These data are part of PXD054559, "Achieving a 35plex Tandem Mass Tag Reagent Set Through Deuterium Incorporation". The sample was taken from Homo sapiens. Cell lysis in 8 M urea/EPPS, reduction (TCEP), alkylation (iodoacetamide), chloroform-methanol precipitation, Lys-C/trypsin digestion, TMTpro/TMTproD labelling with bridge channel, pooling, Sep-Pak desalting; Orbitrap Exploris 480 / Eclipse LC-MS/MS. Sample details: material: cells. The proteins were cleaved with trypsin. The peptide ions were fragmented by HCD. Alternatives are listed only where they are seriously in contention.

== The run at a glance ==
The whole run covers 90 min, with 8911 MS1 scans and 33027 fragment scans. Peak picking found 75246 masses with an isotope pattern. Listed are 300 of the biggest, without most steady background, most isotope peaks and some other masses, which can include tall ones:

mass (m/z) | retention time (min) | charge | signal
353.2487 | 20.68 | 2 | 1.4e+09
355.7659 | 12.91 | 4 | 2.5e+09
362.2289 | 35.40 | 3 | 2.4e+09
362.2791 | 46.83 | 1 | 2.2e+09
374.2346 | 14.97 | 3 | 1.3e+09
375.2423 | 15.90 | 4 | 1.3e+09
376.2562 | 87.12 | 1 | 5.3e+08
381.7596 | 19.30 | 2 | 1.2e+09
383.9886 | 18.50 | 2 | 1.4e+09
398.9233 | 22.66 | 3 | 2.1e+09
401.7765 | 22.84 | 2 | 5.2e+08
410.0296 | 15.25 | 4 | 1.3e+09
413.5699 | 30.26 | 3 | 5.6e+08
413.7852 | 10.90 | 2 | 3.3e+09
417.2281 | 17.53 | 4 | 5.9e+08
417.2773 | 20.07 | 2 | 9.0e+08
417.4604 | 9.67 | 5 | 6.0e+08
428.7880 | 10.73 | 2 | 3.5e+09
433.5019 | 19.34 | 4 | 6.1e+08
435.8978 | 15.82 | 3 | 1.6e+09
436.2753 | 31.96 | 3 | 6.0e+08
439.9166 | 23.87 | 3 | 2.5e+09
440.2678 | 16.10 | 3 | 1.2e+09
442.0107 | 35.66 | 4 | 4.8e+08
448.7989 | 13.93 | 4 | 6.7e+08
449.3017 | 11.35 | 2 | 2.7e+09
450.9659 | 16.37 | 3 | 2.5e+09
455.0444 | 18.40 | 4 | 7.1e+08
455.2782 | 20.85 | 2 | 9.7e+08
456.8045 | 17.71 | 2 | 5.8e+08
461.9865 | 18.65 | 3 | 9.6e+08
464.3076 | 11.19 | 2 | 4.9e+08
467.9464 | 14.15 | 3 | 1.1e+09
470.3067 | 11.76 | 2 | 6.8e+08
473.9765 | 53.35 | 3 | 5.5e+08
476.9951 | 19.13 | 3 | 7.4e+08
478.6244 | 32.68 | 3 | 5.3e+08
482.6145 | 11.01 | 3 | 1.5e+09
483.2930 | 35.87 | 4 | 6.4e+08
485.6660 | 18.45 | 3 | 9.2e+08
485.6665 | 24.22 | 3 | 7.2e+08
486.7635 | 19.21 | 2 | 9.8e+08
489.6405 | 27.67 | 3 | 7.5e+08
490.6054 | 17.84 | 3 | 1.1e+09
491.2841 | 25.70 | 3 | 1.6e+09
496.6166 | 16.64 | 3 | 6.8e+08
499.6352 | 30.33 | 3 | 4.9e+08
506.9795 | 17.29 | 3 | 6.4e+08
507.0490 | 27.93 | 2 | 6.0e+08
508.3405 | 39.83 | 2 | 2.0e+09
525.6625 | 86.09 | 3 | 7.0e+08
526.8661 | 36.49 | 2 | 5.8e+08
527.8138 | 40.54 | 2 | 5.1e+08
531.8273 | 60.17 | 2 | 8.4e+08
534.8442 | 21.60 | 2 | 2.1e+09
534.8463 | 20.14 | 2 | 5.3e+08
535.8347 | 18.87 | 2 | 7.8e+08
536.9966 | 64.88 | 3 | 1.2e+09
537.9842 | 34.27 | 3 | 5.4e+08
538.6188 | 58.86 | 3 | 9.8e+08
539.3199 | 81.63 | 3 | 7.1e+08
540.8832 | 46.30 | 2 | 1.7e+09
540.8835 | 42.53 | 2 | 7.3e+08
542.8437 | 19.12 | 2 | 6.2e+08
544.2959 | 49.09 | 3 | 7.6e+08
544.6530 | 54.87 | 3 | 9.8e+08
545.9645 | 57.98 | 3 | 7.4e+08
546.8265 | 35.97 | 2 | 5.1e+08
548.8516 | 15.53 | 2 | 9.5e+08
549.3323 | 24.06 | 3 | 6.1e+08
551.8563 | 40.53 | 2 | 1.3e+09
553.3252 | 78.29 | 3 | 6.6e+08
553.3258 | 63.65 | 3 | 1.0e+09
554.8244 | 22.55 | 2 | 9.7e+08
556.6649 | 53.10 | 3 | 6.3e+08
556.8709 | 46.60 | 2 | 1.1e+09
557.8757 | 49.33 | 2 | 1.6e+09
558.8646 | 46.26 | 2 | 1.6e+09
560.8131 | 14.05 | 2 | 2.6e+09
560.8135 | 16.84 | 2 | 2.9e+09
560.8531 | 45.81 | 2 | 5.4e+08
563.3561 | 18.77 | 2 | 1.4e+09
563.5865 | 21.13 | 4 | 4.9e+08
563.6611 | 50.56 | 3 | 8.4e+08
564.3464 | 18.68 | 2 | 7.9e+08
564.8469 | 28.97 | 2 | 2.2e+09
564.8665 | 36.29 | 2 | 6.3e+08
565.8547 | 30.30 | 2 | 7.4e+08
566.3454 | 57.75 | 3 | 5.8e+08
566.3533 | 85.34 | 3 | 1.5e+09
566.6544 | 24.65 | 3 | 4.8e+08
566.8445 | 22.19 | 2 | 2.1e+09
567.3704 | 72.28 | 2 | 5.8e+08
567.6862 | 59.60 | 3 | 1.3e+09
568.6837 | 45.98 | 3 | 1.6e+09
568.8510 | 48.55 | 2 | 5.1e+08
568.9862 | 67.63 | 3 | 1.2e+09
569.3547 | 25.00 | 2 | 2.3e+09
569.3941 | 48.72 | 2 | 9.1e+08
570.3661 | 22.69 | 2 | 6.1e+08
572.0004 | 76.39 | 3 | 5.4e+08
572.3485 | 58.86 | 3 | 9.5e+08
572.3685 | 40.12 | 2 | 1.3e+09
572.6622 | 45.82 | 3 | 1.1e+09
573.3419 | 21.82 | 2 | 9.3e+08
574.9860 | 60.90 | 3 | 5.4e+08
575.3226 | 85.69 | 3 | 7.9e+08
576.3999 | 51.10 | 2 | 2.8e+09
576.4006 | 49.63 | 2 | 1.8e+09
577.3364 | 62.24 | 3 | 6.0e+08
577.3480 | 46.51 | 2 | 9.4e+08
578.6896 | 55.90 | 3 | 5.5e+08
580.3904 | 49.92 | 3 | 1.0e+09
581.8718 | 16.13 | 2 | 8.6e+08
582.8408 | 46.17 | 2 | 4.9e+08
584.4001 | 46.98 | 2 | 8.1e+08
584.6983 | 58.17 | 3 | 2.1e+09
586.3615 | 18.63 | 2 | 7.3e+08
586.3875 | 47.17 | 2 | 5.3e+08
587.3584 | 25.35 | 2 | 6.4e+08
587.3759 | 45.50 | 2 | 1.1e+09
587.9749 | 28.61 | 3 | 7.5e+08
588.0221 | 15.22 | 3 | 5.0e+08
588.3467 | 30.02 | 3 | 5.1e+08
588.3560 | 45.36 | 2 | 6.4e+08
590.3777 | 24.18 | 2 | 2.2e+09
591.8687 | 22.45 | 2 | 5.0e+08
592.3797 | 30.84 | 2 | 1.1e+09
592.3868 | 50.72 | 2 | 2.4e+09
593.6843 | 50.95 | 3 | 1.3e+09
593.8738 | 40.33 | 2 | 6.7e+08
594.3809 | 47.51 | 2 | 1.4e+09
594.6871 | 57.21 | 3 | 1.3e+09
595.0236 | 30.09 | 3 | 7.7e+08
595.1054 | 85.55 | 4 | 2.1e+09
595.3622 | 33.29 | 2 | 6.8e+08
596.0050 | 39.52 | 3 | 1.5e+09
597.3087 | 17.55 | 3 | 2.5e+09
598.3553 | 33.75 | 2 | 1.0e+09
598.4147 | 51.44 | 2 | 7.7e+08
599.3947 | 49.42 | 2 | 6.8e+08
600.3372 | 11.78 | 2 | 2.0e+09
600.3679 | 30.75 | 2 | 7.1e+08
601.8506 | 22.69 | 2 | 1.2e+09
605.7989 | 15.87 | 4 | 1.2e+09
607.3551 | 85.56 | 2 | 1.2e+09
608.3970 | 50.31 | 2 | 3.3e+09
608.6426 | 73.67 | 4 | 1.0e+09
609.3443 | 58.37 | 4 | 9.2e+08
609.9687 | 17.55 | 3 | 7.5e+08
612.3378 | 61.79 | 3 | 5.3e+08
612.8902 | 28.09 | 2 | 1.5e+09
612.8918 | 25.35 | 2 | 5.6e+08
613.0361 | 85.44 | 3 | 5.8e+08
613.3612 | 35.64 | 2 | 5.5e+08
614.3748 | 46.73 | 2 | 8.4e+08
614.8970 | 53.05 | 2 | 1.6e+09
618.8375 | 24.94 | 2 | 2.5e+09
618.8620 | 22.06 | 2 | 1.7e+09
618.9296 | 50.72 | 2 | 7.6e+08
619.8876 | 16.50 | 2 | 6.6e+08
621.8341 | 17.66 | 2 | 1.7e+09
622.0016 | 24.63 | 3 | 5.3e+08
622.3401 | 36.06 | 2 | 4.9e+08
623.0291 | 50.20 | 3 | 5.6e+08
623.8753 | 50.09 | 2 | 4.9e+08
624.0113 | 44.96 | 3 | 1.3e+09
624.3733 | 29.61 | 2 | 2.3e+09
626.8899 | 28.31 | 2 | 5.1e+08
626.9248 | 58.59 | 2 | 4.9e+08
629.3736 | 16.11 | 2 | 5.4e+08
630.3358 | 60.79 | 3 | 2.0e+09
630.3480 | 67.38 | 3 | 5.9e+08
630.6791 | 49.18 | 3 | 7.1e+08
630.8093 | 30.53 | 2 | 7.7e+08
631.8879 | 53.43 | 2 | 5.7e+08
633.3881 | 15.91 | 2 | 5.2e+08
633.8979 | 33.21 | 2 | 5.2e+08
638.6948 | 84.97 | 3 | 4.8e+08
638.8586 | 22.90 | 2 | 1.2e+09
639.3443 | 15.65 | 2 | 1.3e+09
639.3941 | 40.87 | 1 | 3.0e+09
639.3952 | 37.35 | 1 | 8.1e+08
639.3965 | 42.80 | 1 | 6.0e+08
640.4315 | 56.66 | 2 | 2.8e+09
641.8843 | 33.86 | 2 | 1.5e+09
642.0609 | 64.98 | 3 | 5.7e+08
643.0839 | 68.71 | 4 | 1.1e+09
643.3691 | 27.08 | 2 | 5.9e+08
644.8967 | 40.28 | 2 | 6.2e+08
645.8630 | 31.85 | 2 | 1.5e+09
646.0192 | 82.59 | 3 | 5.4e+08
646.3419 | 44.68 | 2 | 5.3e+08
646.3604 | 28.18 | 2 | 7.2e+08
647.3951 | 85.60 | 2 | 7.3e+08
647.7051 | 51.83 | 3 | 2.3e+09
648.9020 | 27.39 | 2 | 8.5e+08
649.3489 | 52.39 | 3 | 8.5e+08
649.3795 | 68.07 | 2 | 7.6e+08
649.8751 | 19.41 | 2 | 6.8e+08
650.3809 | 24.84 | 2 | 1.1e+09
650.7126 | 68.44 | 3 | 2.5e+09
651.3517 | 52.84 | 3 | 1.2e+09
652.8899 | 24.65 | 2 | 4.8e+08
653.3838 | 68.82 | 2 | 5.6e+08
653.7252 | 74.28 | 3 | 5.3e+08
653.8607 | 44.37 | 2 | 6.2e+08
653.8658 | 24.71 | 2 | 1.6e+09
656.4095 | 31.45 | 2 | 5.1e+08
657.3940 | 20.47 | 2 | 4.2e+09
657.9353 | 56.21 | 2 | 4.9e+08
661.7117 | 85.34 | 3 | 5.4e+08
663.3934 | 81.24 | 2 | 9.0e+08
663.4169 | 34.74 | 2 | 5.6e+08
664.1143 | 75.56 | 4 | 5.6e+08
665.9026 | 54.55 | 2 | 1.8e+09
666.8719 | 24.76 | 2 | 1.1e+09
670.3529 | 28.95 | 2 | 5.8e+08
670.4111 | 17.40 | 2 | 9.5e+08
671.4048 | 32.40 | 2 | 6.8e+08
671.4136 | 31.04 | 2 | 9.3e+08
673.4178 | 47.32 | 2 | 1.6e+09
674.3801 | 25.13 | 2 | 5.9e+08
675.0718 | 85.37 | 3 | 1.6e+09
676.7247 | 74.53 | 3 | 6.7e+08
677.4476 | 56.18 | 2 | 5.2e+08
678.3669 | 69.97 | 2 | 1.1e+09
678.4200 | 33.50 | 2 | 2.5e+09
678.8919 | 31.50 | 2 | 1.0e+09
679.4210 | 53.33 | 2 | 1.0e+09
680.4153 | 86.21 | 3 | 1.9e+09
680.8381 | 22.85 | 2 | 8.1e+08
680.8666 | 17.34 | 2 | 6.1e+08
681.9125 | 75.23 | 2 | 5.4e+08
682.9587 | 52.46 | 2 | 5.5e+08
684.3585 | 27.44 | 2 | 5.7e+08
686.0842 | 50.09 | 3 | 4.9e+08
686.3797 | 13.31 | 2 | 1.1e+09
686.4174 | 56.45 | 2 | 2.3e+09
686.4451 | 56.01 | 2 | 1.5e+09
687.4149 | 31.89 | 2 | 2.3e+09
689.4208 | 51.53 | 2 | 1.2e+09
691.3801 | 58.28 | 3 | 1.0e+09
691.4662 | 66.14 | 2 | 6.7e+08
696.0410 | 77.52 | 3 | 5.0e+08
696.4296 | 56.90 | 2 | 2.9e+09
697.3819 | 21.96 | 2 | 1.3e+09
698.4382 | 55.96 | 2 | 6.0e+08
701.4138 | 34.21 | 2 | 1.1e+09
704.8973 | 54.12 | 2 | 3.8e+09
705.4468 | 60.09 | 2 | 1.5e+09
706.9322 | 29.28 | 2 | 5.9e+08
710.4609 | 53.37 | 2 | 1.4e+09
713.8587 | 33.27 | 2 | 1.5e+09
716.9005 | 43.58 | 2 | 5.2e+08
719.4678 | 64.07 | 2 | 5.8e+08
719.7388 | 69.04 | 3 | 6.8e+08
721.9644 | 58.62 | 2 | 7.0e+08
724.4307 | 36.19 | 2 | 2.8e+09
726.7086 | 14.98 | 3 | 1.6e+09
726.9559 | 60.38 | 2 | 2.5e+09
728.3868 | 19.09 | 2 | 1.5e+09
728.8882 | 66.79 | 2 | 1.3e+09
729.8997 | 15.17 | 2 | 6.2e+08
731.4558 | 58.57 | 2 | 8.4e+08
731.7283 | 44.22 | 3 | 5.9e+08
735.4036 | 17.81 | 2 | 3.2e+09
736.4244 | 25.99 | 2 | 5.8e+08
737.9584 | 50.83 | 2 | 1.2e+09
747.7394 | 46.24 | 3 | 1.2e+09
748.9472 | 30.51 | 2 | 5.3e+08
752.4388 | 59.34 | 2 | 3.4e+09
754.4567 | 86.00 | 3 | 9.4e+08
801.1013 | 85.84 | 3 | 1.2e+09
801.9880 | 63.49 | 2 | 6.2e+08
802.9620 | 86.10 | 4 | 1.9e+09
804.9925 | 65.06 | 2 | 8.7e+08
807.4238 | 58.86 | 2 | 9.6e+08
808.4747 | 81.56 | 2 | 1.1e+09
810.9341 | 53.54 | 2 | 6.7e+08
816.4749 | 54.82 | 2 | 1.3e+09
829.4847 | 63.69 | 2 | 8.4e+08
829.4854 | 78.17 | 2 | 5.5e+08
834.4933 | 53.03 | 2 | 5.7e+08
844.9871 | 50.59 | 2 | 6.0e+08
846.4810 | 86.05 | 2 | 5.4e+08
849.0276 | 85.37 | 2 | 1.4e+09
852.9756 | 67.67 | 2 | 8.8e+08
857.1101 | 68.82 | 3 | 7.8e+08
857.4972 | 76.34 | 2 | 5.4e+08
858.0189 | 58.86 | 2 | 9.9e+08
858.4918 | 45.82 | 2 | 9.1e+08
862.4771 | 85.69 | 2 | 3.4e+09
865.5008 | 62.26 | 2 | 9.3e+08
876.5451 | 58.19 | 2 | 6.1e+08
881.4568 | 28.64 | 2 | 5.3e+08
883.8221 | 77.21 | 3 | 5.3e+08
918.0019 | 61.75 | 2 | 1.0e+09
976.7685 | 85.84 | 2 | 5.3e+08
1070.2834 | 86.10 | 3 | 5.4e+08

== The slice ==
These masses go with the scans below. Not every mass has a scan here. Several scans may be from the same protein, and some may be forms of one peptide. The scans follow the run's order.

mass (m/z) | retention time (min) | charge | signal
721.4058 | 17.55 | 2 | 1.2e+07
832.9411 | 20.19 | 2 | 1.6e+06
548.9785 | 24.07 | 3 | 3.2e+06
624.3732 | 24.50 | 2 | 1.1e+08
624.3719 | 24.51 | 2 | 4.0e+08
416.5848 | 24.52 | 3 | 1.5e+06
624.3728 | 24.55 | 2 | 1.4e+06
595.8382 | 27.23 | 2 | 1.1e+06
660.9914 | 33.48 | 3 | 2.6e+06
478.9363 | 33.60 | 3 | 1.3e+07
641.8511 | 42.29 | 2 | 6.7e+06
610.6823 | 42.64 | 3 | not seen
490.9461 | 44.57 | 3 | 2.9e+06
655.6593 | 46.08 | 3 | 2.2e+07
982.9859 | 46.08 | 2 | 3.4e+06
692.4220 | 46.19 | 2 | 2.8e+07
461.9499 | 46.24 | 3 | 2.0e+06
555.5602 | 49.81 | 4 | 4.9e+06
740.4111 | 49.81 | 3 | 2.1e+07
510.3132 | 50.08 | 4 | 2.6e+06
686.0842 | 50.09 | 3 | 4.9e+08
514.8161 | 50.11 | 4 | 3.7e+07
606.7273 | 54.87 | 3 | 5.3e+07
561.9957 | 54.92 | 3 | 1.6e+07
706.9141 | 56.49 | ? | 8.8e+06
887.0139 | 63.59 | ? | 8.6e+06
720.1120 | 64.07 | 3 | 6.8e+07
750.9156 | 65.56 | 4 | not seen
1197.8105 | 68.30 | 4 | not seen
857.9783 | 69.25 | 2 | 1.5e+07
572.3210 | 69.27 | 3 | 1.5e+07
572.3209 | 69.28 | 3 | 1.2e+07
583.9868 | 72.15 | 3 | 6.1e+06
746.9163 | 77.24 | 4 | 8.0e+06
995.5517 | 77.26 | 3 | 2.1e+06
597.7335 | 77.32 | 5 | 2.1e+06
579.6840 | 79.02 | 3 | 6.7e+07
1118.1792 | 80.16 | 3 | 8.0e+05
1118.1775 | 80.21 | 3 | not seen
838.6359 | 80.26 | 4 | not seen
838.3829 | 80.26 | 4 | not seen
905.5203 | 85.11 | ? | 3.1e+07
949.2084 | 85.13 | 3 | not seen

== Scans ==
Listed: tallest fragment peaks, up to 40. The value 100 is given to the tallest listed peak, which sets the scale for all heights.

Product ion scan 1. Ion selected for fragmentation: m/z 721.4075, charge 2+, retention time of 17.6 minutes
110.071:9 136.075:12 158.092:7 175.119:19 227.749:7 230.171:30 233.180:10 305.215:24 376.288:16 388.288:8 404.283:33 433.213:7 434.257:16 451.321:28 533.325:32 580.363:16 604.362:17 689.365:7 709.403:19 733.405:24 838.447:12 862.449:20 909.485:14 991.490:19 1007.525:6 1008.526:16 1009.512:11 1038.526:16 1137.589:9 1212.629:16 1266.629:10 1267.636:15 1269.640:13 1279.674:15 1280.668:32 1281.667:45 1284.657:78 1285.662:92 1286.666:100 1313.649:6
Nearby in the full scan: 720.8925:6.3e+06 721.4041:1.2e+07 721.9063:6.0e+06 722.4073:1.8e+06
Ion assignments:
305.215	whole tag
376.288	a(1)
404.283	b(1)
451.321	y(1)
533.325	b(2)
580.363	y(2)
604.362	b(3)
709.403	y(3)
733.405	b(4)
838.447	y(4)
862.449	b(5)
909.485	y(5)
991.490	b(6)
1038.526	y(6)
Shortlist:
1. (+304.21)-VEAEEEK(+304.21), secure, 99%
Source protein: AT-rich interactive domain-containing protein 4B (ARID4B, Q4LE39)

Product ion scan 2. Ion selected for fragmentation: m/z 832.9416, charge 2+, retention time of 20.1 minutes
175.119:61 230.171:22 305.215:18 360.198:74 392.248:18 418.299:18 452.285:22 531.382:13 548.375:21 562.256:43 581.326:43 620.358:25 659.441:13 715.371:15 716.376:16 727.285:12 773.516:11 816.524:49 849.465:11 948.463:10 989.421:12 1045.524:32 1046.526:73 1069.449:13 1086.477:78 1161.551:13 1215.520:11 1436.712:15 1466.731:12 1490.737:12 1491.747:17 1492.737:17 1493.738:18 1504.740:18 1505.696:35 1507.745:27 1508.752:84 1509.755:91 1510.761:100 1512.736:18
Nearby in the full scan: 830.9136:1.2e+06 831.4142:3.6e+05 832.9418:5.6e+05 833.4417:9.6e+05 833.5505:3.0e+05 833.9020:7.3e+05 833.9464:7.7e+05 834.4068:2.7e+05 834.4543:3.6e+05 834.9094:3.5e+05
Ion assignments:
175.119	y(1)
305.215	whole tag
392.248	b(1)
620.358	b(3)
715.371	y(6)
849.465	b(5)
1045.524	y(9)
1490.737	b(11)
1491.747	b(11) M+1
1492.737	b(11) M+2
1493.738	b(11) M+3
Shortlist:
1. (+304.21)-SIDTQTPSVQER, probable, 90%
Source protein: Glucocorticoid-induced transcript 1 protein (GLCCI1, Q86VQ1)
Likely co-fragmented peptide: (+304.21)-FEPPQSDSDGQR (2+), giving y(3) 360.198, y(5) 562.256, b(2) 581.326, y(9) 989.421, y(10) 1086.477, y(11) 1215.520

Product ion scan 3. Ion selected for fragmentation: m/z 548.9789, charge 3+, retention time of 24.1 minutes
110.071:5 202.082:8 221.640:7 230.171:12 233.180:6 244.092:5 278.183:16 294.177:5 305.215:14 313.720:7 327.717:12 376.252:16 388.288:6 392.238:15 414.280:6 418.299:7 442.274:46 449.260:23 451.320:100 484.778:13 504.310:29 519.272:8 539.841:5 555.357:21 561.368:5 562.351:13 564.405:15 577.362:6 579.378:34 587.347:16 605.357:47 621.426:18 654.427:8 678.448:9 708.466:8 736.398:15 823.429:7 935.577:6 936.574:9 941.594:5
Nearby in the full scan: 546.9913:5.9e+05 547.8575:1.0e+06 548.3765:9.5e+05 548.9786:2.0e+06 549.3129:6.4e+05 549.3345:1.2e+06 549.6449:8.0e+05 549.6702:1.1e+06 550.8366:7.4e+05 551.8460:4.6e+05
Ion assignments:
202.082	internal-SN
305.215	whole tag
376.252	b(1)
451.320	y(1)
504.310	b(2)
564.405	y(2)
577.362	a(3)
587.347	b(3)-H2O
605.357	b(3)
621.426	y(3)
736.398	b(4)
823.429	b(5)
Shortlist:
1. (+304.21)-AQTMSNSGIK(+304.21), secure, 99%
Source protein: Aminoacyl tRNA synthase complex-interacting multifunctional protein 1 (AIMP1, Q12904)

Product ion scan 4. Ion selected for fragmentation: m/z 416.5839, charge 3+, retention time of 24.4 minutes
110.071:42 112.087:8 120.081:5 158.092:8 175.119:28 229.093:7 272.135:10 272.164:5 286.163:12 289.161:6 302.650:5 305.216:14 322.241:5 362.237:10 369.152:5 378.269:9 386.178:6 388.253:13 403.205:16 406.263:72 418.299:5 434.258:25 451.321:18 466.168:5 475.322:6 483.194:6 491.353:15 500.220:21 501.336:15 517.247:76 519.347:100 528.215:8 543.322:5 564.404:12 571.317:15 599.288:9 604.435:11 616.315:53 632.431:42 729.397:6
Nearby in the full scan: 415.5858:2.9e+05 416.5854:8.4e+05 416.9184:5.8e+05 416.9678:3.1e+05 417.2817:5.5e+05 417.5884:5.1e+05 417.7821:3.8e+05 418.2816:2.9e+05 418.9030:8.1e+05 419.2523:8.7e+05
Ion assignments:
112.087	immonium R-NH3
158.092	y(1)-NH3
175.119	y(1)
229.093	internal-NN
272.135	y(2)-NH3
289.161	y(2)
305.216	whole tag
378.269	a(1)
386.178	y(3)-NH3
403.205	y(3)
406.263	b(1)
491.353	a(2)
500.220	y(4)-NH3
501.336	b(2)-H2O
517.247	y(4)
519.347	b(2)
599.288	y(5)-NH3
604.435	a(3)
616.315	y(5)
632.431	b(3)
729.397	y(6)
Shortlist:
1. (+304.21)-TLLVNNNR, secure, 99%
Source protein: U2 small nuclear ribonucleoprotein A' (SNRPA1, P09661)

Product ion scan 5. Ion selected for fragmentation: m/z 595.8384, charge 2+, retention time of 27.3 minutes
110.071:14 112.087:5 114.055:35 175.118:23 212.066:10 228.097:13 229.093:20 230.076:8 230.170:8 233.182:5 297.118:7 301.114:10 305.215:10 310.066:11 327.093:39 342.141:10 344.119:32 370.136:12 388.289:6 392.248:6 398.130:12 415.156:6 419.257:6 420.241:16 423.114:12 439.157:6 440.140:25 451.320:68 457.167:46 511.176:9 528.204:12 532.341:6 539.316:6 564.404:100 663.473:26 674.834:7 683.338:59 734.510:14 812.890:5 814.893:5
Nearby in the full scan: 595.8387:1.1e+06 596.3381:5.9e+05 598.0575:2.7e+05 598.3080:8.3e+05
Ion assignments:
114.055	b(1)
228.097	b(2)
229.093	internal-NN
230.076	internal-ND
301.114	internal-NDA
305.215	whole tag
342.141	b(3)
344.119	internal-NND
415.156	internal-NNDA
439.157	b(4)-H2O
440.140	b(4)-NH3
451.320	y(1)
457.167	b(4)
511.176	b(5)-NH3
528.204	b(5)
539.316	y(7)++
564.404	y(2)
663.473	y(3)
734.510	y(4)
Shortlist:
1. (+42.01)-ANNDAVLK(+304.21), secure, 99%
Source protein: Aminoacyl tRNA synthase complex-interacting multifunctional protein 1 (AIMP1, Q12904)

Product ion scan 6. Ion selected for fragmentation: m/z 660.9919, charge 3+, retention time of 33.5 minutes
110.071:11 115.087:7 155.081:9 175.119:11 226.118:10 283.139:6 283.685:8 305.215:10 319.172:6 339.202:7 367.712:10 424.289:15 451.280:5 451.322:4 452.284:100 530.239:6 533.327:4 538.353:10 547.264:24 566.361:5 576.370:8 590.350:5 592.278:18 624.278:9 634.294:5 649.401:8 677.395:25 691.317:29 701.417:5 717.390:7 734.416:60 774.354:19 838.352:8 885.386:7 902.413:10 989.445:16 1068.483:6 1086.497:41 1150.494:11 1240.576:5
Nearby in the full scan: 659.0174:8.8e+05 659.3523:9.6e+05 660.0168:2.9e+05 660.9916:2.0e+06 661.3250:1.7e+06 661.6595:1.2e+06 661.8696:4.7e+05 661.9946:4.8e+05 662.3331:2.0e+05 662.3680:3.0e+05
Ion assignments:
155.081	internal-GP
175.119	y(1)
226.118	internal-PQ
283.139	internal-PQG
305.215	whole tag
319.172	y(3)
424.289	a(1)
452.284	b(1)
530.239	y(5)-NH3
547.264	y(5)
592.278	y(12)-CH4SO++
624.278	y(12)++
634.294	y(6)
649.401	a(3)
677.395	b(3)
691.317	y(7)
717.390	b(4)-NH3
734.416	b(4)
774.354	y(8)-CH4SO
838.352	y(8)
902.413	y(9)-CH4SO
989.445	y(10)-CH4SO
1086.497	y(11)-CH4SO
1150.494	y(11)
1240.576	y(13)-CH4SO
Shortlist:
1. (+304.21)-FPQGPPSQM(+15.99)GSPMGSR, secure, 99%
Source protein: Paraspeckle component 1 (PSPC1, Q8WXF1)

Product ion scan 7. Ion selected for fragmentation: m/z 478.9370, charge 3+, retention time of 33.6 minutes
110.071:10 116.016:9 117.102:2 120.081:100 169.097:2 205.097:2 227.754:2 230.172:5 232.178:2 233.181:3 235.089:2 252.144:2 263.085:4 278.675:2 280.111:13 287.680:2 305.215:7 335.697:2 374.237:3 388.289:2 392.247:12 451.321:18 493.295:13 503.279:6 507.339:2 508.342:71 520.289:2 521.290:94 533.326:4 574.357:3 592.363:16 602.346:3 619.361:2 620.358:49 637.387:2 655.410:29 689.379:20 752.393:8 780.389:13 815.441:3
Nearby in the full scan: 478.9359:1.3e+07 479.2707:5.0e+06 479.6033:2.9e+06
Ion assignments:
120.081	immonium F
205.097	internal-FG
305.215	whole tag
392.247	b(1)
451.321	y(1)
493.295	a(2)
503.279	b(2)-H2O
508.342	y(2)
521.290	b(2)
592.363	a(3)
602.346	b(3)-H2O
620.358	b(3)
655.410	y(3)
752.393	a(4)
780.389	b(4)
815.441	y(4)
Shortlist:
1. (+304.21)-SEVC(+57.02)FGK(+304.21), secure, 99%
Source protein: Guanine nucleotide-binding protein-like 3 (GNL3, Q9BVP2)

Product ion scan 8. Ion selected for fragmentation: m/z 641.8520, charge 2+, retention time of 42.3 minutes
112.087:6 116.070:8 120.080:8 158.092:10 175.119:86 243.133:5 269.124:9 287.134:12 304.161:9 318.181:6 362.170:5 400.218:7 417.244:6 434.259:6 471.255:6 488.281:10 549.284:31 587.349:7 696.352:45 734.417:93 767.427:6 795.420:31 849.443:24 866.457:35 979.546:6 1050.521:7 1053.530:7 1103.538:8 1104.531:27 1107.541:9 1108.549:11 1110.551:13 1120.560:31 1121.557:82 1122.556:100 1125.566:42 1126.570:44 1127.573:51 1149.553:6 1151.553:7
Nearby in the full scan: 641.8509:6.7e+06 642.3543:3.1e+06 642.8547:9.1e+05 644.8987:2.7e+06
Ion assignments:
112.087	immonium R-NH3
120.080	immonium F
158.092	y(1)-NH3
175.119	y(1)
243.133	internal-LE
287.134	y(2)-NH3
304.161	y(2)
318.181	internal-FVA
362.170	internal-DFV
400.218	y(3)-NH3
417.244	y(3)
434.259	b(1)
471.255	y(4)-NH3
488.281	y(4)
549.284	b(2)
587.349	y(5)
696.352	b(3)
734.417	y(6)
767.427	a(4)
795.420	b(4)
849.443	y(7)
866.457	b(5)
979.546	b(6)
Shortlist:
1. (+304.21)-EDFVALER, secure, 99%
Source protein: Ribonuclease H1 (RNASEH1, O60930)

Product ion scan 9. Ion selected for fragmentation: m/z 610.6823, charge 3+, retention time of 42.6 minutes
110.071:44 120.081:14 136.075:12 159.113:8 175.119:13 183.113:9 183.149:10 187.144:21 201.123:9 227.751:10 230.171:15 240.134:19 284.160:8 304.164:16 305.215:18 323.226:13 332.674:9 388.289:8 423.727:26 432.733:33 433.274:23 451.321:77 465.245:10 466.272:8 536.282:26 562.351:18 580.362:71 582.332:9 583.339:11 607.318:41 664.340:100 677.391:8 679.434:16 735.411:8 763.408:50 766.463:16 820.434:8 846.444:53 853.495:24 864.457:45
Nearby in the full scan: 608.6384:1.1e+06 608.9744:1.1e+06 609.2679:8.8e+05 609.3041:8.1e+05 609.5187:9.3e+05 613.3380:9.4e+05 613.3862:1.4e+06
Ion assignments:
183.113	internal-VT-H2O
201.123	internal-VT
305.215	whole tag
451.321	y(1)
465.245	b(1)
536.282	b(2)
562.351	y(2)-H2O
580.362	y(2)
607.318	b(3)
664.340	b(4)
679.434	y(3)
735.411	a(5)
763.408	b(5)
766.463	y(4)
846.444	b(6)-H2O
853.495	y(5)
864.457	b(6)
Shortlist:
1. (+304.21)-C(+57.02)AAGVTISSVEK(+304.21), secure, 99%
Source protein: Pyrroline-5-carboxylate reductase 2 (PYCR2, Q96C36)

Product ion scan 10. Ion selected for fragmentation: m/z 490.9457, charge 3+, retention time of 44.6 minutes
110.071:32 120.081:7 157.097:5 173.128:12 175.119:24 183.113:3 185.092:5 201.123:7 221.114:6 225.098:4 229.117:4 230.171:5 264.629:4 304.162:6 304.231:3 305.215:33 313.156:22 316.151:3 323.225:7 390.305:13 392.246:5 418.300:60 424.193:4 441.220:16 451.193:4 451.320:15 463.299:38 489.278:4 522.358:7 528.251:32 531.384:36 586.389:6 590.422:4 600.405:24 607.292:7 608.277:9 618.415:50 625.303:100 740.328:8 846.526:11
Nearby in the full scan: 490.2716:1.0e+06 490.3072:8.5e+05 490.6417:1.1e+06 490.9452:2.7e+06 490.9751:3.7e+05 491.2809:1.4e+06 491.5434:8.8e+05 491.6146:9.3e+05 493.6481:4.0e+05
Ion assignments:
110.071	immonium H
157.097	internal-PS-CO
173.128	internal-LS-CO
175.119	y(1)
183.113	internal-LS-H2O
185.092	internal-PS
201.123	internal-LS
221.114	y(3)++
225.098	internal-SH
229.117	internal-LD
264.629	y(4)++
304.162	y(2)
305.215	whole tag
313.156	y(5)++
316.151	internal-SLD
390.305	a(1)
418.300	b(1)
424.193	y(3)-NH3
441.220	y(3)
451.193	internal-PSHE
528.251	y(4)
531.384	b(2)
590.422	a(3)
600.405	b(3)-H2O
607.292	y(5)-H2O
608.277	y(5)-NH3
618.415	b(3)
625.303	y(5)
740.328	y(6)
846.526	b(5)
Shortlist:
1. (+304.21)-LLSLDPSHER, secure, 99%
Source protein: Prolyl 4-hydroxylase subunit alpha-2 (P4HA2, O15460)

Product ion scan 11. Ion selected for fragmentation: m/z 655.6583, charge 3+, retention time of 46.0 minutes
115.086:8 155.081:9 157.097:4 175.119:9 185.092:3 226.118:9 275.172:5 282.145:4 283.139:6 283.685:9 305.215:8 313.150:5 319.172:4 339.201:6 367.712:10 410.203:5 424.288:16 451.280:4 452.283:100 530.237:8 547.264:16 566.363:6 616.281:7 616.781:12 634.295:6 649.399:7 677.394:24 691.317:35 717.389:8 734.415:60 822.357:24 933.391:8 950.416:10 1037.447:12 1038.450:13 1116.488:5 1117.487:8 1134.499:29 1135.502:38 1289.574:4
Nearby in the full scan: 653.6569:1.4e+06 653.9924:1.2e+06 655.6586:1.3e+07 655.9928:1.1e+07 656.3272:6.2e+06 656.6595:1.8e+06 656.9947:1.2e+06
Relative to scan 6, the neutral mass is about 16.00 Da lighter. Shared peaks include that scan's b(1), b(3), b(4), y(1), y(3), y(5), y(6) and y(7). Shifted by that mass, divided by the ion's charge: scan 6's y(8) to 822.357, y(11) to 1134.499, y(12)++ to 616.281.
Ion assignments:
155.081	internal-GP
157.097	internal-PS-CO
175.119	y(1)
185.092	internal-PS
226.118	internal-PQ
282.145	internal-PPS
283.139	internal-PQG
305.215	whole tag
313.150	internal-PSQ
319.172	y(3)
410.203	internal-PPSQ
424.288	a(1)
452.283	b(1)
530.237	y(5)-NH3
547.264	y(5)
616.281	y(12)++
634.295	y(6)
649.399	a(3)
677.394	b(3)
691.317	y(7)
717.389	b(4)-NH3
734.415	b(4)
822.357	y(8)
933.391	y(9)-NH3
950.416	y(9)
1037.447	y(10)
1038.450	y(10) M+1
1116.488	y(11)-H2O
1134.499	y(11)
1135.502	y(11) M+1
Shortlist:
1. (+304.21)-FPQGPPSQMGSPMGSR, secure, 99%
Source protein: Paraspeckle component 1 (PSPC1, Q8WXF1)

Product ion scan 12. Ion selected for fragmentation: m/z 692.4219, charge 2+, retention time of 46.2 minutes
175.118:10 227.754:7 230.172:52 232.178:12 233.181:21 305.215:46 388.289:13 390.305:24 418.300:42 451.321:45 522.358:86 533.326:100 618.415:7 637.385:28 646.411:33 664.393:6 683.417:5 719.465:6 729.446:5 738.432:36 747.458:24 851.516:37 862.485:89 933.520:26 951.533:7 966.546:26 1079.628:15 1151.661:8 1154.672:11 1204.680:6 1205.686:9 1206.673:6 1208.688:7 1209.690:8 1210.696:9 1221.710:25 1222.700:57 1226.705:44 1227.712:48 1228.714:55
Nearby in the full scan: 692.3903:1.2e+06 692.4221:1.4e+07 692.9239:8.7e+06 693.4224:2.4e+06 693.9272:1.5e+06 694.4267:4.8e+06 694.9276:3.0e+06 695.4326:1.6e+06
Ion assignments:
305.215	whole tag
390.305	a(1)
418.300	b(1)
451.321	y(1)
522.358	y(2)
533.326	b(2)
618.415	a(3)
637.385	y(3)
646.411	b(3)
683.417	prec-H2O++
719.465	a(4)
729.446	b(4)-H2O
738.432	y(4)
747.458	b(4)
851.516	y(5)
862.485	b(5)
933.520	b(6)
966.546	y(6)
Shortlist:
1. (+304.21)-LDLTDAK(+304.21), secure, 99%
Source protein: AT-rich interactive domain-containing protein 4B (ARID4B, Q4LE39)

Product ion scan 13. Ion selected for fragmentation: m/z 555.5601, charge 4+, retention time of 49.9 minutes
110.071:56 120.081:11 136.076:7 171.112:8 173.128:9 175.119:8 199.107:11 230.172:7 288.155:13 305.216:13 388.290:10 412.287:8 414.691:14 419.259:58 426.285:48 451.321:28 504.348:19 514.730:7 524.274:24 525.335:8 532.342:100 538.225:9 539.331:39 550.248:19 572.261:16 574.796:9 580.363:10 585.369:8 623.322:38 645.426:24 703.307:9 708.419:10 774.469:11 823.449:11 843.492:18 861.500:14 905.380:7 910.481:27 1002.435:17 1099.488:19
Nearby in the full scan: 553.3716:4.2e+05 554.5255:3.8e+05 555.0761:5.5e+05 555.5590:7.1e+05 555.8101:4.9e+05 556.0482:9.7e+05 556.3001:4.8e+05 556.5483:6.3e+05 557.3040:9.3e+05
Ion assignments:
110.071	immonium H
171.112	internal-PT-CO
199.107	internal-PT
305.216	whole tag
419.259	b(1)
451.321	y(1)
504.348	a(2)
524.274	y(6)++
532.342	b(2)
538.225	internal-PTHSD
574.796	y(7)++
580.363	y(2)
623.322	y(8)++
645.426	b(3)
708.419	y(3)
774.469	b(4)
823.449	y(4)
843.492	b(5)-H2O
861.500	b(5)
910.481	y(5)
Shortlist:
1. (+304.21)-NLLESIPTHSDQEK(+304.21), secure, 99%
Source protein: AT-rich interactive domain-containing protein 4B (ARID4B, Q4LE39)

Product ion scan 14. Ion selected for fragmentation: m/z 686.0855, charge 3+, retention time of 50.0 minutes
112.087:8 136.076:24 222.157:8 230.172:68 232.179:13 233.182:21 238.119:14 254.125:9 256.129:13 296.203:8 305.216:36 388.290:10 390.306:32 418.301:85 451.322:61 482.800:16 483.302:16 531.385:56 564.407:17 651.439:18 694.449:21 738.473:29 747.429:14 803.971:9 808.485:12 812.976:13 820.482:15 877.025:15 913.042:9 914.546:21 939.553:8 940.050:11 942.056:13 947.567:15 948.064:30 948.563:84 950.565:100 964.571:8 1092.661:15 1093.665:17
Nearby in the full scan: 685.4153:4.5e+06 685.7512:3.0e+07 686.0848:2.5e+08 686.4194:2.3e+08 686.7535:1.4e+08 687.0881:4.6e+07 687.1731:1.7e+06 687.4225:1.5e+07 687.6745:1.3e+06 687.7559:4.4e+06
Ion assignments:
112.087	immonium R-NH3
136.076	immonium Y
238.119	internal-PGT-H2O
256.129	internal-PGT
305.216	whole tag
390.306	a(1)
418.301	b(1)
451.322	y(1)
482.800	b(5)++
483.302	b(5)++ M+1
531.385	b(2)
564.407	y(2)
651.439	y(3)
694.449	b(3)
738.473	y(4)
808.485	b(4)
947.567	b(5)-NH3
1092.661	y(8)
1093.665	y(8) M+1
Shortlist:
1. (+304.21)-LLYNRPGTVSSLK(+304.21), secure, 99%
Source protein: Protein DEK (DEK, P35659)

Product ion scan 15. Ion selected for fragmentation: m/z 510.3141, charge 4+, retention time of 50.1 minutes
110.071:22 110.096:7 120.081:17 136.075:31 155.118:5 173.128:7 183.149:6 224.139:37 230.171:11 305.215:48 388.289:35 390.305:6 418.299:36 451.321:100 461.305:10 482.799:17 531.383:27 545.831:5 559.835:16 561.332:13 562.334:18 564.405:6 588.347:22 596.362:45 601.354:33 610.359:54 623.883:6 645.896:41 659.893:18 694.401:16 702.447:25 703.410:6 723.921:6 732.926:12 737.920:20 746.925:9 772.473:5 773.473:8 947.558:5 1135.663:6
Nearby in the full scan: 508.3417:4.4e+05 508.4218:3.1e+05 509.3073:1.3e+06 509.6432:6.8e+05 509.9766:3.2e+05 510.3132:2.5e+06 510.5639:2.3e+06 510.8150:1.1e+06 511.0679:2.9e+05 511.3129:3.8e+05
Ion assignments:
136.075	immonium Y
305.215	whole tag
390.305	a(1)
418.299	b(1)
451.321	y(1)
482.799	b(5)++
531.383	b(2)
559.835	b(7)++
564.405	y(2)
601.354	b(8)-H2O++
610.359	b(8)++
659.893	b(9)++
694.401	b(10)-H2O++
702.447	y(4)-H2O
703.410	b(10)++
737.920	b(11)++
947.558	b(5)-NH3
Shortlist:
1. (+304.21)-LLYNRPGTVSS(-18.01)LK(+304.21), uncertain, 50%
2. (+304.21)-LLYNRPGTVS(-18.01)SLK(+304.21), uncertain, 40%
The doubt is over which residue is modified.
Source protein: Protein DEK (DEK, P35659)

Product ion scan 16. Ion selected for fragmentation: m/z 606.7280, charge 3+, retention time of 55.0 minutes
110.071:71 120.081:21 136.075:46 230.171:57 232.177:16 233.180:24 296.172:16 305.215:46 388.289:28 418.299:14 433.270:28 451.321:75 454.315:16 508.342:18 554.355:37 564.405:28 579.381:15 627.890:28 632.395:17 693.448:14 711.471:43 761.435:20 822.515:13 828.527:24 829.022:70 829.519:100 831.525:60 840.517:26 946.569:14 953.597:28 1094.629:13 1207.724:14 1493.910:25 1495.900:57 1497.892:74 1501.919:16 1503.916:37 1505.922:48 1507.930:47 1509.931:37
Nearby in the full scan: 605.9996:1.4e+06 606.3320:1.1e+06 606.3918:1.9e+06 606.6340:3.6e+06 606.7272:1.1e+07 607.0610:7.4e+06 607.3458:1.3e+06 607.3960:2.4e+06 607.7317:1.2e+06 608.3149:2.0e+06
Ion assignments:
120.081	immonium F
305.215	whole tag
433.270	b(1)
451.321	y(1)
554.355	b(4)++
564.405	y(2)
627.890	b(5)++
693.448	y(6)++
711.471	y(3)
822.515	y(4)-H2O
840.517	y(4)
953.597	y(5)
Shortlist:
1. (+304.21)-QK(+304.21)LEFLK(+304.21), secure, 99%
Source protein: Transmembrane 9 superfamily member 2 (TM9SF2, Q99805)

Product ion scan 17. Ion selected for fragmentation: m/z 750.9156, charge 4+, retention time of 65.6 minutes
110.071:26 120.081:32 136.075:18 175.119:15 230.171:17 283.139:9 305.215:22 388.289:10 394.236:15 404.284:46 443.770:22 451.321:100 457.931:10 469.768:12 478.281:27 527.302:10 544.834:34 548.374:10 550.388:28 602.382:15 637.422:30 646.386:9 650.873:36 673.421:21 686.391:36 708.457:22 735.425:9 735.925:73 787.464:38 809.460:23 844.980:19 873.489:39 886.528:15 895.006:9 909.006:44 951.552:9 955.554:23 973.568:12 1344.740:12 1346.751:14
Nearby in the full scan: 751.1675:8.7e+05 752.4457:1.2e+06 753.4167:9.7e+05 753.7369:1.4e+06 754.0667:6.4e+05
Ion assignments:
120.081	immonium F
136.075	immonium Y
305.215	whole tag
451.321	y(1)
469.768	y(6)-H2O++
527.302	y(7)++
544.834	b(4)++
550.388	y(2)
637.422	y(3)
650.873	b(6)++
686.391	b(7)++
708.457	y(4)
735.925	b(8)++
809.460	b(9)++
844.980	b(10)++
873.489	b(11)++
909.006	b(12)++
Shortlist:
1. (+304.21)-YSTK(+304.21)PDAVFAGAMPTM(+15.99)ASVK(+304.21), probable, 95%
Source protein: Protein C-mannosyl-transferase DPY19L1 (DPY19L1, Q2PZI1)

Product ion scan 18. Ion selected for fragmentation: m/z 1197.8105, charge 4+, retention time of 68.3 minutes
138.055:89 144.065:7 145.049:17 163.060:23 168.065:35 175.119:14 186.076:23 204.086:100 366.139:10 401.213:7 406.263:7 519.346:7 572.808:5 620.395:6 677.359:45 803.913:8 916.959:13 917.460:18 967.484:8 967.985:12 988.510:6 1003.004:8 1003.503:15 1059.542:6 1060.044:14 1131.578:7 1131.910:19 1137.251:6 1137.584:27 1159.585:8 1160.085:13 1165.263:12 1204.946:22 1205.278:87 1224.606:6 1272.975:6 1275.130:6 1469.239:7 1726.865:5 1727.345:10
Ion assignments:
138.055	ox HexNAc fragment
144.065	ox HexNAc fragment
168.065	ox HexNAc-2H2O
175.119	y(1)
186.076	ox HexNAc-H2O
204.086	ox HexNAc
366.139	ox HexHexNAc
401.213	y(3)
406.263	b(1)
519.346	b(2)
572.808	y(9)++
620.395	b(3)
677.359	y(5)
803.913	y(13)++
916.959	y(15)++
917.460	y(15)++ M+1
967.484	y(16)++
967.985	y(16)++ M+1
988.510	y(8)
1003.004	y(17)++
1003.503	y(17)++ M+1
1059.542	y(18)++
1060.044	y(18)++ M+1
1137.251	Y0+++
1159.585	y(20)++
1160.085	y(20)++ M+1
1204.946	Y1+++
1205.278	Y1+++ M+1
Shortlist:
1. (+304.21)-TLTN(+1378.48)QTEAELATPEGIYERPVDYLPER, probable, 90%
Source protein: Prolyl 4-hydroxylase subunit alpha-2 (P4HA2, O15460)

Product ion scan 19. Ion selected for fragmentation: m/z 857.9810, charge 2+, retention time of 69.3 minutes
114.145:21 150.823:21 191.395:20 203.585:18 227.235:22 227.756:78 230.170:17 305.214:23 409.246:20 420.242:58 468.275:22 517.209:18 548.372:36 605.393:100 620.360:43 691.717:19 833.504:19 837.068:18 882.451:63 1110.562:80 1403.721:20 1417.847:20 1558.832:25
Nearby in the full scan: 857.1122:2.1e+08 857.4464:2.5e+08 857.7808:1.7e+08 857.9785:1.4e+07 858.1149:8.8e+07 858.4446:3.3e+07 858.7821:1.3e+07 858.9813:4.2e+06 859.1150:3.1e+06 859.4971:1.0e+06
Ion assignments:
305.214	whole tag
420.242	b(1)
548.372	y(2)
605.393	y(3)
620.360	b(3)
833.504	y(5)
882.451	b(5)
1110.562	b(7)
Shortlist:
1. (+304.21)-DSLFDLDGPK(+304.21), secure, 99%
Source protein: PHD finger protein 23 (PHF23, Q9BUL5)

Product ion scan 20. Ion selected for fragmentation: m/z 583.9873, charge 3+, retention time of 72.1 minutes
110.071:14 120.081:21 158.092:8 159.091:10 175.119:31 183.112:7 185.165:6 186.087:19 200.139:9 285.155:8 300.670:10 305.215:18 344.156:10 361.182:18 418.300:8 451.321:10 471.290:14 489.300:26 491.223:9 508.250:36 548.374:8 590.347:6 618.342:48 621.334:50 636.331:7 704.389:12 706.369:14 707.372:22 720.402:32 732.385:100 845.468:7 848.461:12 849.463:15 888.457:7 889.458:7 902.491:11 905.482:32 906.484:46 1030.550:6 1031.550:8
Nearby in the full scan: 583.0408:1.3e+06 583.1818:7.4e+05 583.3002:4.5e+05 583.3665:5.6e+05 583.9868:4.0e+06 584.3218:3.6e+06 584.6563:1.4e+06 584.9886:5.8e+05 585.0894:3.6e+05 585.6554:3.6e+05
Ion assignments:
120.081	immonium F
158.092	y(1)-NH3
175.119	y(1)
186.087	internal-GQ
285.155	internal-NLG
305.215	whole tag
344.156	y(3)-NH3
361.182	y(3)
471.290	b(2)-H2O
489.300	b(2)
491.223	y(4)-NH3
508.250	y(4)
590.347	a(3)
618.342	b(3)
621.334	y(5)
704.389	a(4)
720.402	y(6)
732.385	b(4)
845.468	b(5)
848.461	y(7)
888.457	y(8)-NH3
889.458	y(8)-NH3 M+1
902.491	b(6)
905.482	y(8)
1030.550	b(7)
1031.550	b(7) M+1
Shortlist:
1. (+304.21)-PSENLGQVLFGER, secure, 99%
Source protein: Transmembrane 9 superfamily member 2 (TM9SF2, Q99805)

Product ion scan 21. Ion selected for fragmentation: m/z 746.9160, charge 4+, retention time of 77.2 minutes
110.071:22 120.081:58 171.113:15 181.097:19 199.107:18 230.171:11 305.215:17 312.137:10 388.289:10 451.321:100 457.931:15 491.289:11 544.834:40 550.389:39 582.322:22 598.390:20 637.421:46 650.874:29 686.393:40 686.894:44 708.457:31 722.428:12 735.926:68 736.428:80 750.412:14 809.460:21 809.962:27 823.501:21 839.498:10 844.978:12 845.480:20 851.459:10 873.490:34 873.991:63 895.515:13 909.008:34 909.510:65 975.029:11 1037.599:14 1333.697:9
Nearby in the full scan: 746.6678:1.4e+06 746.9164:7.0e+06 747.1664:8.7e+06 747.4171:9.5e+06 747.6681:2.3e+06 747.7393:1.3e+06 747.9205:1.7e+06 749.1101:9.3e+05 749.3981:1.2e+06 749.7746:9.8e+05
Against scan 17, the neutral mass is about 16.00 Da lighter. Recurring here: scan 17's b(9)++, b(10)++, b(11)++, b(12)++, y(1), y(2), y(3) and y(4).
Ion assignments:
120.081	immonium F
171.113	internal-AV
181.097	internal-PT-H2O
199.107	internal-PT
305.215	whole tag
451.321	y(1)
544.834	b(4)++
550.389	y(2)
637.421	y(3)
650.874	b(6)++
686.393	b(7)++
686.894	b(7)++ M+1
708.457	y(4)
735.926	b(8)++
736.428	b(8)++ M+1
809.460	b(9)++
809.962	b(9)++ M+1
839.498	y(5)
844.978	b(10)++
845.480	b(10)++ M+1
873.490	b(11)++
873.991	b(11)++ M+1
909.008	b(12)++
909.510	b(12)++ M+1
1037.599	y(7)
Shortlist:
1. (+304.21)-YSTK(+304.21)PDAVFAGAMPTMASVK(+304.21), secure, 99%
Source protein: Protein C-mannosyl-transferase DPY19L1 (DPY19L1, Q2PZI1)

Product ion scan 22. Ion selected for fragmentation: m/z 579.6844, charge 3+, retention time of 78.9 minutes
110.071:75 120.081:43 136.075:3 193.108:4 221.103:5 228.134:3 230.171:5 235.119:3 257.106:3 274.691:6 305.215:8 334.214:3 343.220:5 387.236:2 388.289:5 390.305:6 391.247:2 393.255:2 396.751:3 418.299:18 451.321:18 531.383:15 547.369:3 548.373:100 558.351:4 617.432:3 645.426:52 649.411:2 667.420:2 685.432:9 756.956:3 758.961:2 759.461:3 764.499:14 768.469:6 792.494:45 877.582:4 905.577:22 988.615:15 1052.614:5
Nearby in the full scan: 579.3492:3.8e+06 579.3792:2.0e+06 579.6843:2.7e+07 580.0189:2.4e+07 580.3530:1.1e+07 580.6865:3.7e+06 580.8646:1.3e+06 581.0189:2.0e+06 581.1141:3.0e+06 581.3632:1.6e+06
Ion assignments:
110.071	immonium H
120.081	immonium F
228.134	internal-LN
235.119	internal-HP
274.691	y(2)++
305.215	whole tag
343.220	y(3)++
390.305	a(1)
418.299	b(1)
451.321	y(1)
531.383	b(2)
548.373	y(2)
558.351	prec-CH4SO+++
617.432	a(3)
645.426	b(3)
667.420	y(3)-H2O
685.432	y(3)
764.499	a(4)
768.469	y(4)-CH4SO
792.494	b(4)
877.582	a(5)
905.577	b(5)
988.615	b(6)-CH4SO
1052.614	b(6)
Shortlist:
1. (+304.21)-ILNFLM(+15.99)HPK(+304.21), secure, 99%
Source protein: Protein DEK (DEK, P35659)

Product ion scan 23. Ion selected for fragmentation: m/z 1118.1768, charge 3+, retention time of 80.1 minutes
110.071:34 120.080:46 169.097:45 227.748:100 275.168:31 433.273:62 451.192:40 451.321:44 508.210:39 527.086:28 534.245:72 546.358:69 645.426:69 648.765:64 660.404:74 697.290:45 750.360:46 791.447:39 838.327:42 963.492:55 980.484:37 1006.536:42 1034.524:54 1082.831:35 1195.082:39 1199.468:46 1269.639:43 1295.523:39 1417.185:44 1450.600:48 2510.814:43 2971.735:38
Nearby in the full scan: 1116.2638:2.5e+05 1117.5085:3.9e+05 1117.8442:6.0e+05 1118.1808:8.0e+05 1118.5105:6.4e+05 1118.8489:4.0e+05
Ion assignments:
120.080	immonium F
433.273	b(2)
534.245	y(4)
546.358	b(3)
660.404	b(4)
791.447	b(5)
963.492	b(7)
1006.536	a(8)
1034.524	b(8)
1450.600	y(28)-H2O++
Shortlist:
1. (+304.21)-GAINMGDAFSPAPAGNQGPPPMMGMN(+0.98)MNNR selected as M+2, uncertain, 40%
2. (+304.21)-GAINMGDAFSPAPAGN(+0.98)QGPPPMMGMNMNNR selected as M+2, outside chance, 15%
Source protein: Paraspeckle component 1 (PSPC1, Q8WXF1), if the peptide is right

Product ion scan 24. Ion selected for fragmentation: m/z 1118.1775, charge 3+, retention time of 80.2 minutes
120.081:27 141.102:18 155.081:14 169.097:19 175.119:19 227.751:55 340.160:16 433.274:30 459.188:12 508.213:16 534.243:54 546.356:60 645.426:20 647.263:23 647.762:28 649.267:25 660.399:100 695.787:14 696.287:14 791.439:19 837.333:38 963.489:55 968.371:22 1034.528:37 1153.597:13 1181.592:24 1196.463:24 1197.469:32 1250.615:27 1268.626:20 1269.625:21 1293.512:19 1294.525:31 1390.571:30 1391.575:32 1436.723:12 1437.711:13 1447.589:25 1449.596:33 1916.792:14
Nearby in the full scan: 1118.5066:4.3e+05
Ion assignments:
120.081	immonium F
141.102	internal-PA-CO
155.081	internal-GP
169.097	internal-PA
175.119	y(1)
340.160	internal-PAGN
433.274	b(2)
534.243	y(4)
546.356	b(3)
647.263	y(11)++
647.762	y(11)++ M+1
649.267	y(5)
660.399	b(4)
695.787	y(12)++
696.287	y(12)++ M+1
791.439	b(5)
837.333	y(7)
963.489	b(7)
968.371	y(8)
1034.528	b(8)
1153.597	a(9)
1181.592	b(9)
1196.463	y(10)
1197.469	y(10) M+1
1250.615	b(10)-H2O
1268.626	b(10)
1269.625	b(10) M+1
1293.512	y(11)
1294.525	y(11) M+1
1390.571	y(12)
1391.575	y(12) M+1
1436.723	b(12)
1447.589	y(13)
Shortlist:
1. (+304.21)-GAINMGDAFSPAPAGNQGPPPMMGMN(+0.98)MNNR selected as M+2, probable, 85%
Source protein: Paraspeckle component 1 (PSPC1, Q8WXF1)

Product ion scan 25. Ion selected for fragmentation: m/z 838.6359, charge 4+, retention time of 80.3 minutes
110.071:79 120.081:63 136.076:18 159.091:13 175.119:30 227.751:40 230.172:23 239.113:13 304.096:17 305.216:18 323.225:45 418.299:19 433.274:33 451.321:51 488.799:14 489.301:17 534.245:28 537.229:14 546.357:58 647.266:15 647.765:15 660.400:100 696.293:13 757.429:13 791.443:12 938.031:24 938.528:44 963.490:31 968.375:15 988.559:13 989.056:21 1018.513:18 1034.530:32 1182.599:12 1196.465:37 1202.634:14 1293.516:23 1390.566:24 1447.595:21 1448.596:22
Ion assignments:
120.081	immonium F
175.119	y(1)
304.096	internal-MGD
305.216	whole tag
433.274	b(2)
534.245	y(4)
546.357	b(3)
647.266	y(11)++
647.765	y(11)++ M+1
660.400	b(4)
791.443	b(5)
963.490	b(7)
968.375	y(8)
1034.530	b(8)
1196.465	y(10)
1293.516	y(11)
1390.566	y(12)
1447.595	y(13)
1448.596	y(13) M+1
Shortlist:
1. (+304.21)-GAINMGDAFSPAPAGNQGPPPMMGMN(+0.98)MNNR selected as M+1, probable, 85%
Source protein: Paraspeckle component 1 (PSPC1, Q8WXF1)

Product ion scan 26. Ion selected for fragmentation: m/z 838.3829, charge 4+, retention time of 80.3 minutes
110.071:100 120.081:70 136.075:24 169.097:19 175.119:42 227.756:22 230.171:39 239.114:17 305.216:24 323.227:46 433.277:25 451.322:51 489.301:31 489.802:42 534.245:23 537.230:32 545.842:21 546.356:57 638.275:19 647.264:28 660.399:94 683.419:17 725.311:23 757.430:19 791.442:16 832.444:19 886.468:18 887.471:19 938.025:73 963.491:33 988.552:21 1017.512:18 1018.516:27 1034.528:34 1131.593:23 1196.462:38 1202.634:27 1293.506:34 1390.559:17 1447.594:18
Ion assignments:
120.081	immonium F
169.097	internal-PA
175.119	y(1)
305.216	whole tag
433.277	b(2)
534.245	y(4)
546.356	b(3)
647.264	y(11)++
660.399	b(4)
791.442	b(5)
963.491	b(7)
1017.512	b(8)-NH3
1034.528	b(8)
1196.462	y(10)
1293.506	y(11)
1390.559	y(12)
1447.594	y(13)
Shortlist:
1. (+304.21)-GAINMGDAFSPAPAGNQGPPPMMGMN(+0.98)MNNR, favoured, 75%
2. (+304.21)-GAINMGDAFSPAPAGNQGPPPMMGMNMNN(+0.98)R, outside chance, 5%
The doubt is over which residue is modified.
Source protein: Paraspeckle component 1 (PSPC1, Q8WXF1), if the peptide is right

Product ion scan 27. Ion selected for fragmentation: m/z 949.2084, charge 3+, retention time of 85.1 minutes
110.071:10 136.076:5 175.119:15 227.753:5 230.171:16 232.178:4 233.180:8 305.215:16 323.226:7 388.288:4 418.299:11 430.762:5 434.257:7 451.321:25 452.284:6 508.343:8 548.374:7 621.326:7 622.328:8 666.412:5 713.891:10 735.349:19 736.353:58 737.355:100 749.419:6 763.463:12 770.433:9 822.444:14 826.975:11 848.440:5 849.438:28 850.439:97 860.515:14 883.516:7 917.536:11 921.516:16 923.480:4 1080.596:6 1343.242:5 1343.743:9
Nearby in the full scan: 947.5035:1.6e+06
Ion assignments:
110.071	immonium H
136.076	immonium Y
305.215	whole tag
430.762	y(6)++
451.321	y(1)
452.284	b(1)
508.343	y(2)
666.412	y(4)
713.891	b(9)++
763.463	y(5)
770.433	b(10)++
826.975	b(11)++
860.515	y(6)
883.516	b(12)++
917.536	y(7)
923.480	b(5)
1080.596	y(8)
Shortlist:
1. (+304.21)-FINEDRLPHLLLYGPPGTGK(+304.21), secure, 99%
Source protein: Replication factor C subunit 5 (RFC5, P40937)

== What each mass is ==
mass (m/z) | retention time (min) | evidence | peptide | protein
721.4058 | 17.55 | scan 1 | (+304.21)-VEAEEEK(+304.21) | ARID4B
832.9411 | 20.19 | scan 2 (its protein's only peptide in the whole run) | (+304.21)-SIDTQTPSVQER | GLCCI1 (rests on one peptide)
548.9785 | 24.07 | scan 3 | (+304.21)-AQTMSNSGIK(+304.21) | AIMP1
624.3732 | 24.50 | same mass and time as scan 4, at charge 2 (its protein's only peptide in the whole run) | (+304.21)-TLLVNNNR | SNRPA1 (rests on one peptide)
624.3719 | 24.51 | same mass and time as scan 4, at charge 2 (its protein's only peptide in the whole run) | (+304.21)-TLLVNNNR | SNRPA1 (rests on one peptide)
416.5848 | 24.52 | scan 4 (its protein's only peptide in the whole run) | (+304.21)-TLLVNNNR | SNRPA1 (rests on one peptide)
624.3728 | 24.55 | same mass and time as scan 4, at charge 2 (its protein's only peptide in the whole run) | (+304.21)-TLLVNNNR | SNRPA1 (rests on one peptide)
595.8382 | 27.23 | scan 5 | (+42.01)-ANNDAVLK(+304.21) | AIMP1
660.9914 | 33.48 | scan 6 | (+304.21)-FPQGPPSQM(+15.99)GSPMGSR | PSPC1
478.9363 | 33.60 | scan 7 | (+304.21)-SEVC(+57.02)FGK(+304.21) | GNL3
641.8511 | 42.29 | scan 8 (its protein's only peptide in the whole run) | (+304.21)-EDFVALER | RNASEH1 (rests on one peptide)
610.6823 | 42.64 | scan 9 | (+304.21)-C(+57.02)AAGVTISSVEK(+304.21) | PYCR2
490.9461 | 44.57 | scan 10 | (+304.21)-LLSLDPSHER | P4HA2
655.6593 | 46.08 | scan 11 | (+304.21)-FPQGPPSQMGSPMGSR | PSPC1
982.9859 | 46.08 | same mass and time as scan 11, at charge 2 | (+304.21)-FPQGPPSQMGSPMGSR | PSPC1
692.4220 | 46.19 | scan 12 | (+304.21)-LDLTDAK(+304.21) | ARID4B
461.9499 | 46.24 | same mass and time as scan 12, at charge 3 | (+304.21)-LDLTDAK(+304.21) | ARID4B
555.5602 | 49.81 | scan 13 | (+304.21)-NLLESIPTHSDQEK(+304.21) | ARID4B
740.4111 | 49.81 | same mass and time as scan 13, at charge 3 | (+304.21)-NLLESIPTHSDQEK(+304.21) | ARID4B
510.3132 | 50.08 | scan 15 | (+304.21)-LLYNRPGTVSS(-18.01)LK(+304.21) (site uncertain) | DEK
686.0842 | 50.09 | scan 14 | (+304.21)-LLYNRPGTVSSLK(+304.21) | DEK
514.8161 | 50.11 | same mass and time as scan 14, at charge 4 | (+304.21)-LLYNRPGTVSSLK(+304.21) | DEK
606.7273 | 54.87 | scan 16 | (+304.21)-QK(+304.21)LEFLK(+304.21) | TM9SF2
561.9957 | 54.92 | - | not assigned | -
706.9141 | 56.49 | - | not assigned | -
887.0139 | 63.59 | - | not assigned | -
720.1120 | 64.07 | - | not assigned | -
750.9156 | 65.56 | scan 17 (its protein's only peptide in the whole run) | (+304.21)-YSTK(+304.21)PDAVFAGAMPTM(+15.99)ASVK(+304.21) | DPY19L1 (rests on one peptide)
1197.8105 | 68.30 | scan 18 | (+304.21)-TLTN(+1378.48)QTEAELATPEGIYERPVDYLPER | P4HA2
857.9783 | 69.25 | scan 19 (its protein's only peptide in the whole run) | (+304.21)-DSLFDLDGPK(+304.21) | PHF23 (rests on one peptide)
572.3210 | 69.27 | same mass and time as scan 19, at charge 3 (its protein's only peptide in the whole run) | (+304.21)-DSLFDLDGPK(+304.21) | PHF23 (rests on one peptide)
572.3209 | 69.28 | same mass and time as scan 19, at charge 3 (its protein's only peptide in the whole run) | (+304.21)-DSLFDLDGPK(+304.21) | PHF23 (rests on one peptide)
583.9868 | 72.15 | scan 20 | (+304.21)-PSENLGQVLFGER | TM9SF2
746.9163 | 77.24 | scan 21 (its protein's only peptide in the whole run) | (+304.21)-YSTK(+304.21)PDAVFAGAMPTMASVK(+304.21) | DPY19L1 (rests on one peptide)
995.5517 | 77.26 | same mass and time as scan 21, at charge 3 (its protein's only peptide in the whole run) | (+304.21)-YSTK(+304.21)PDAVFAGAMPTMASVK(+304.21) | DPY19L1 (rests on one peptide)
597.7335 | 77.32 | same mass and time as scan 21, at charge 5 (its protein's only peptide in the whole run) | (+304.21)-YSTK(+304.21)PDAVFAGAMPTMASVK(+304.21) | DPY19L1 (rests on one peptide)
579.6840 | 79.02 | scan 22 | (+304.21)-ILNFLM(+15.99)HPK(+304.21) | DEK
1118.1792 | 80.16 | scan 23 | (+304.21)-GAINMGDAFSPAPAGNQGPPPMMGMN(+0.98)MNNR selected as M+2 (only a guess) | PSPC1, if the peptide is right
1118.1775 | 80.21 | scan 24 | (+304.21)-GAINMGDAFSPAPAGNQGPPPMMGMN(+0.98)MNNR selected as M+2 | PSPC1
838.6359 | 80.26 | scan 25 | (+304.21)-GAINMGDAFSPAPAGNQGPPPMMGMN(+0.98)MNNR selected as M+1 | PSPC1
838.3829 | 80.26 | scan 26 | (+304.21)-GAINMGDAFSPAPAGNQGPPPMMGMN(+0.98)MNNR (uncertain) | PSPC1, if the peptide is right
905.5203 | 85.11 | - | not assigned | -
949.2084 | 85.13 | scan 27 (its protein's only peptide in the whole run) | (+304.21)-FINEDRLPHLLLYGPPGTGK(+304.21) | RFC5 (rests on one peptide)

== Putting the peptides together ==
- Scans 1, 12 and 13: 3 peptides of AT-rich interactive domain-containing protein 4B (ARID4B, Q4LE39). These scans cover residues 474-487, 518-524 and 682-688 of its 1312 residues.
- Scans 3 and 5: 2 peptides of Aminoacyl tRNA synthase complex-interacting multifunctional protein 1 (AIMP1, Q12904). These scans cover residues 2-9 and 303-312 of its 312 residues.
- Scans 6, 11, 24 and 25: 2 peptides of Paraspeckle component 1 (PSPC1, Q8WXF1). These scans cover residues 400-429 and 467-482 of its 523 residues. Scans 23 and 26 may belong here too.
- Scans 10 and 18: 2 peptides of Prolyl 4-hydroxylase subunit alpha-2 (P4HA2, O15460). These scans cover residues 233-242 and 261-287 of its 535 residues.
- Scans 14, 15 and 22: 2 peptides of Protein DEK (DEK, P35659). These scans cover residues 112-124 and 179-187 of its 375 residues.
- Scans 16 and 20: 2 peptides of Transmembrane 9 superfamily member 2 (TM9SF2, Q99805). These scans cover residues 92-104 and 137-143 of its 663 residues.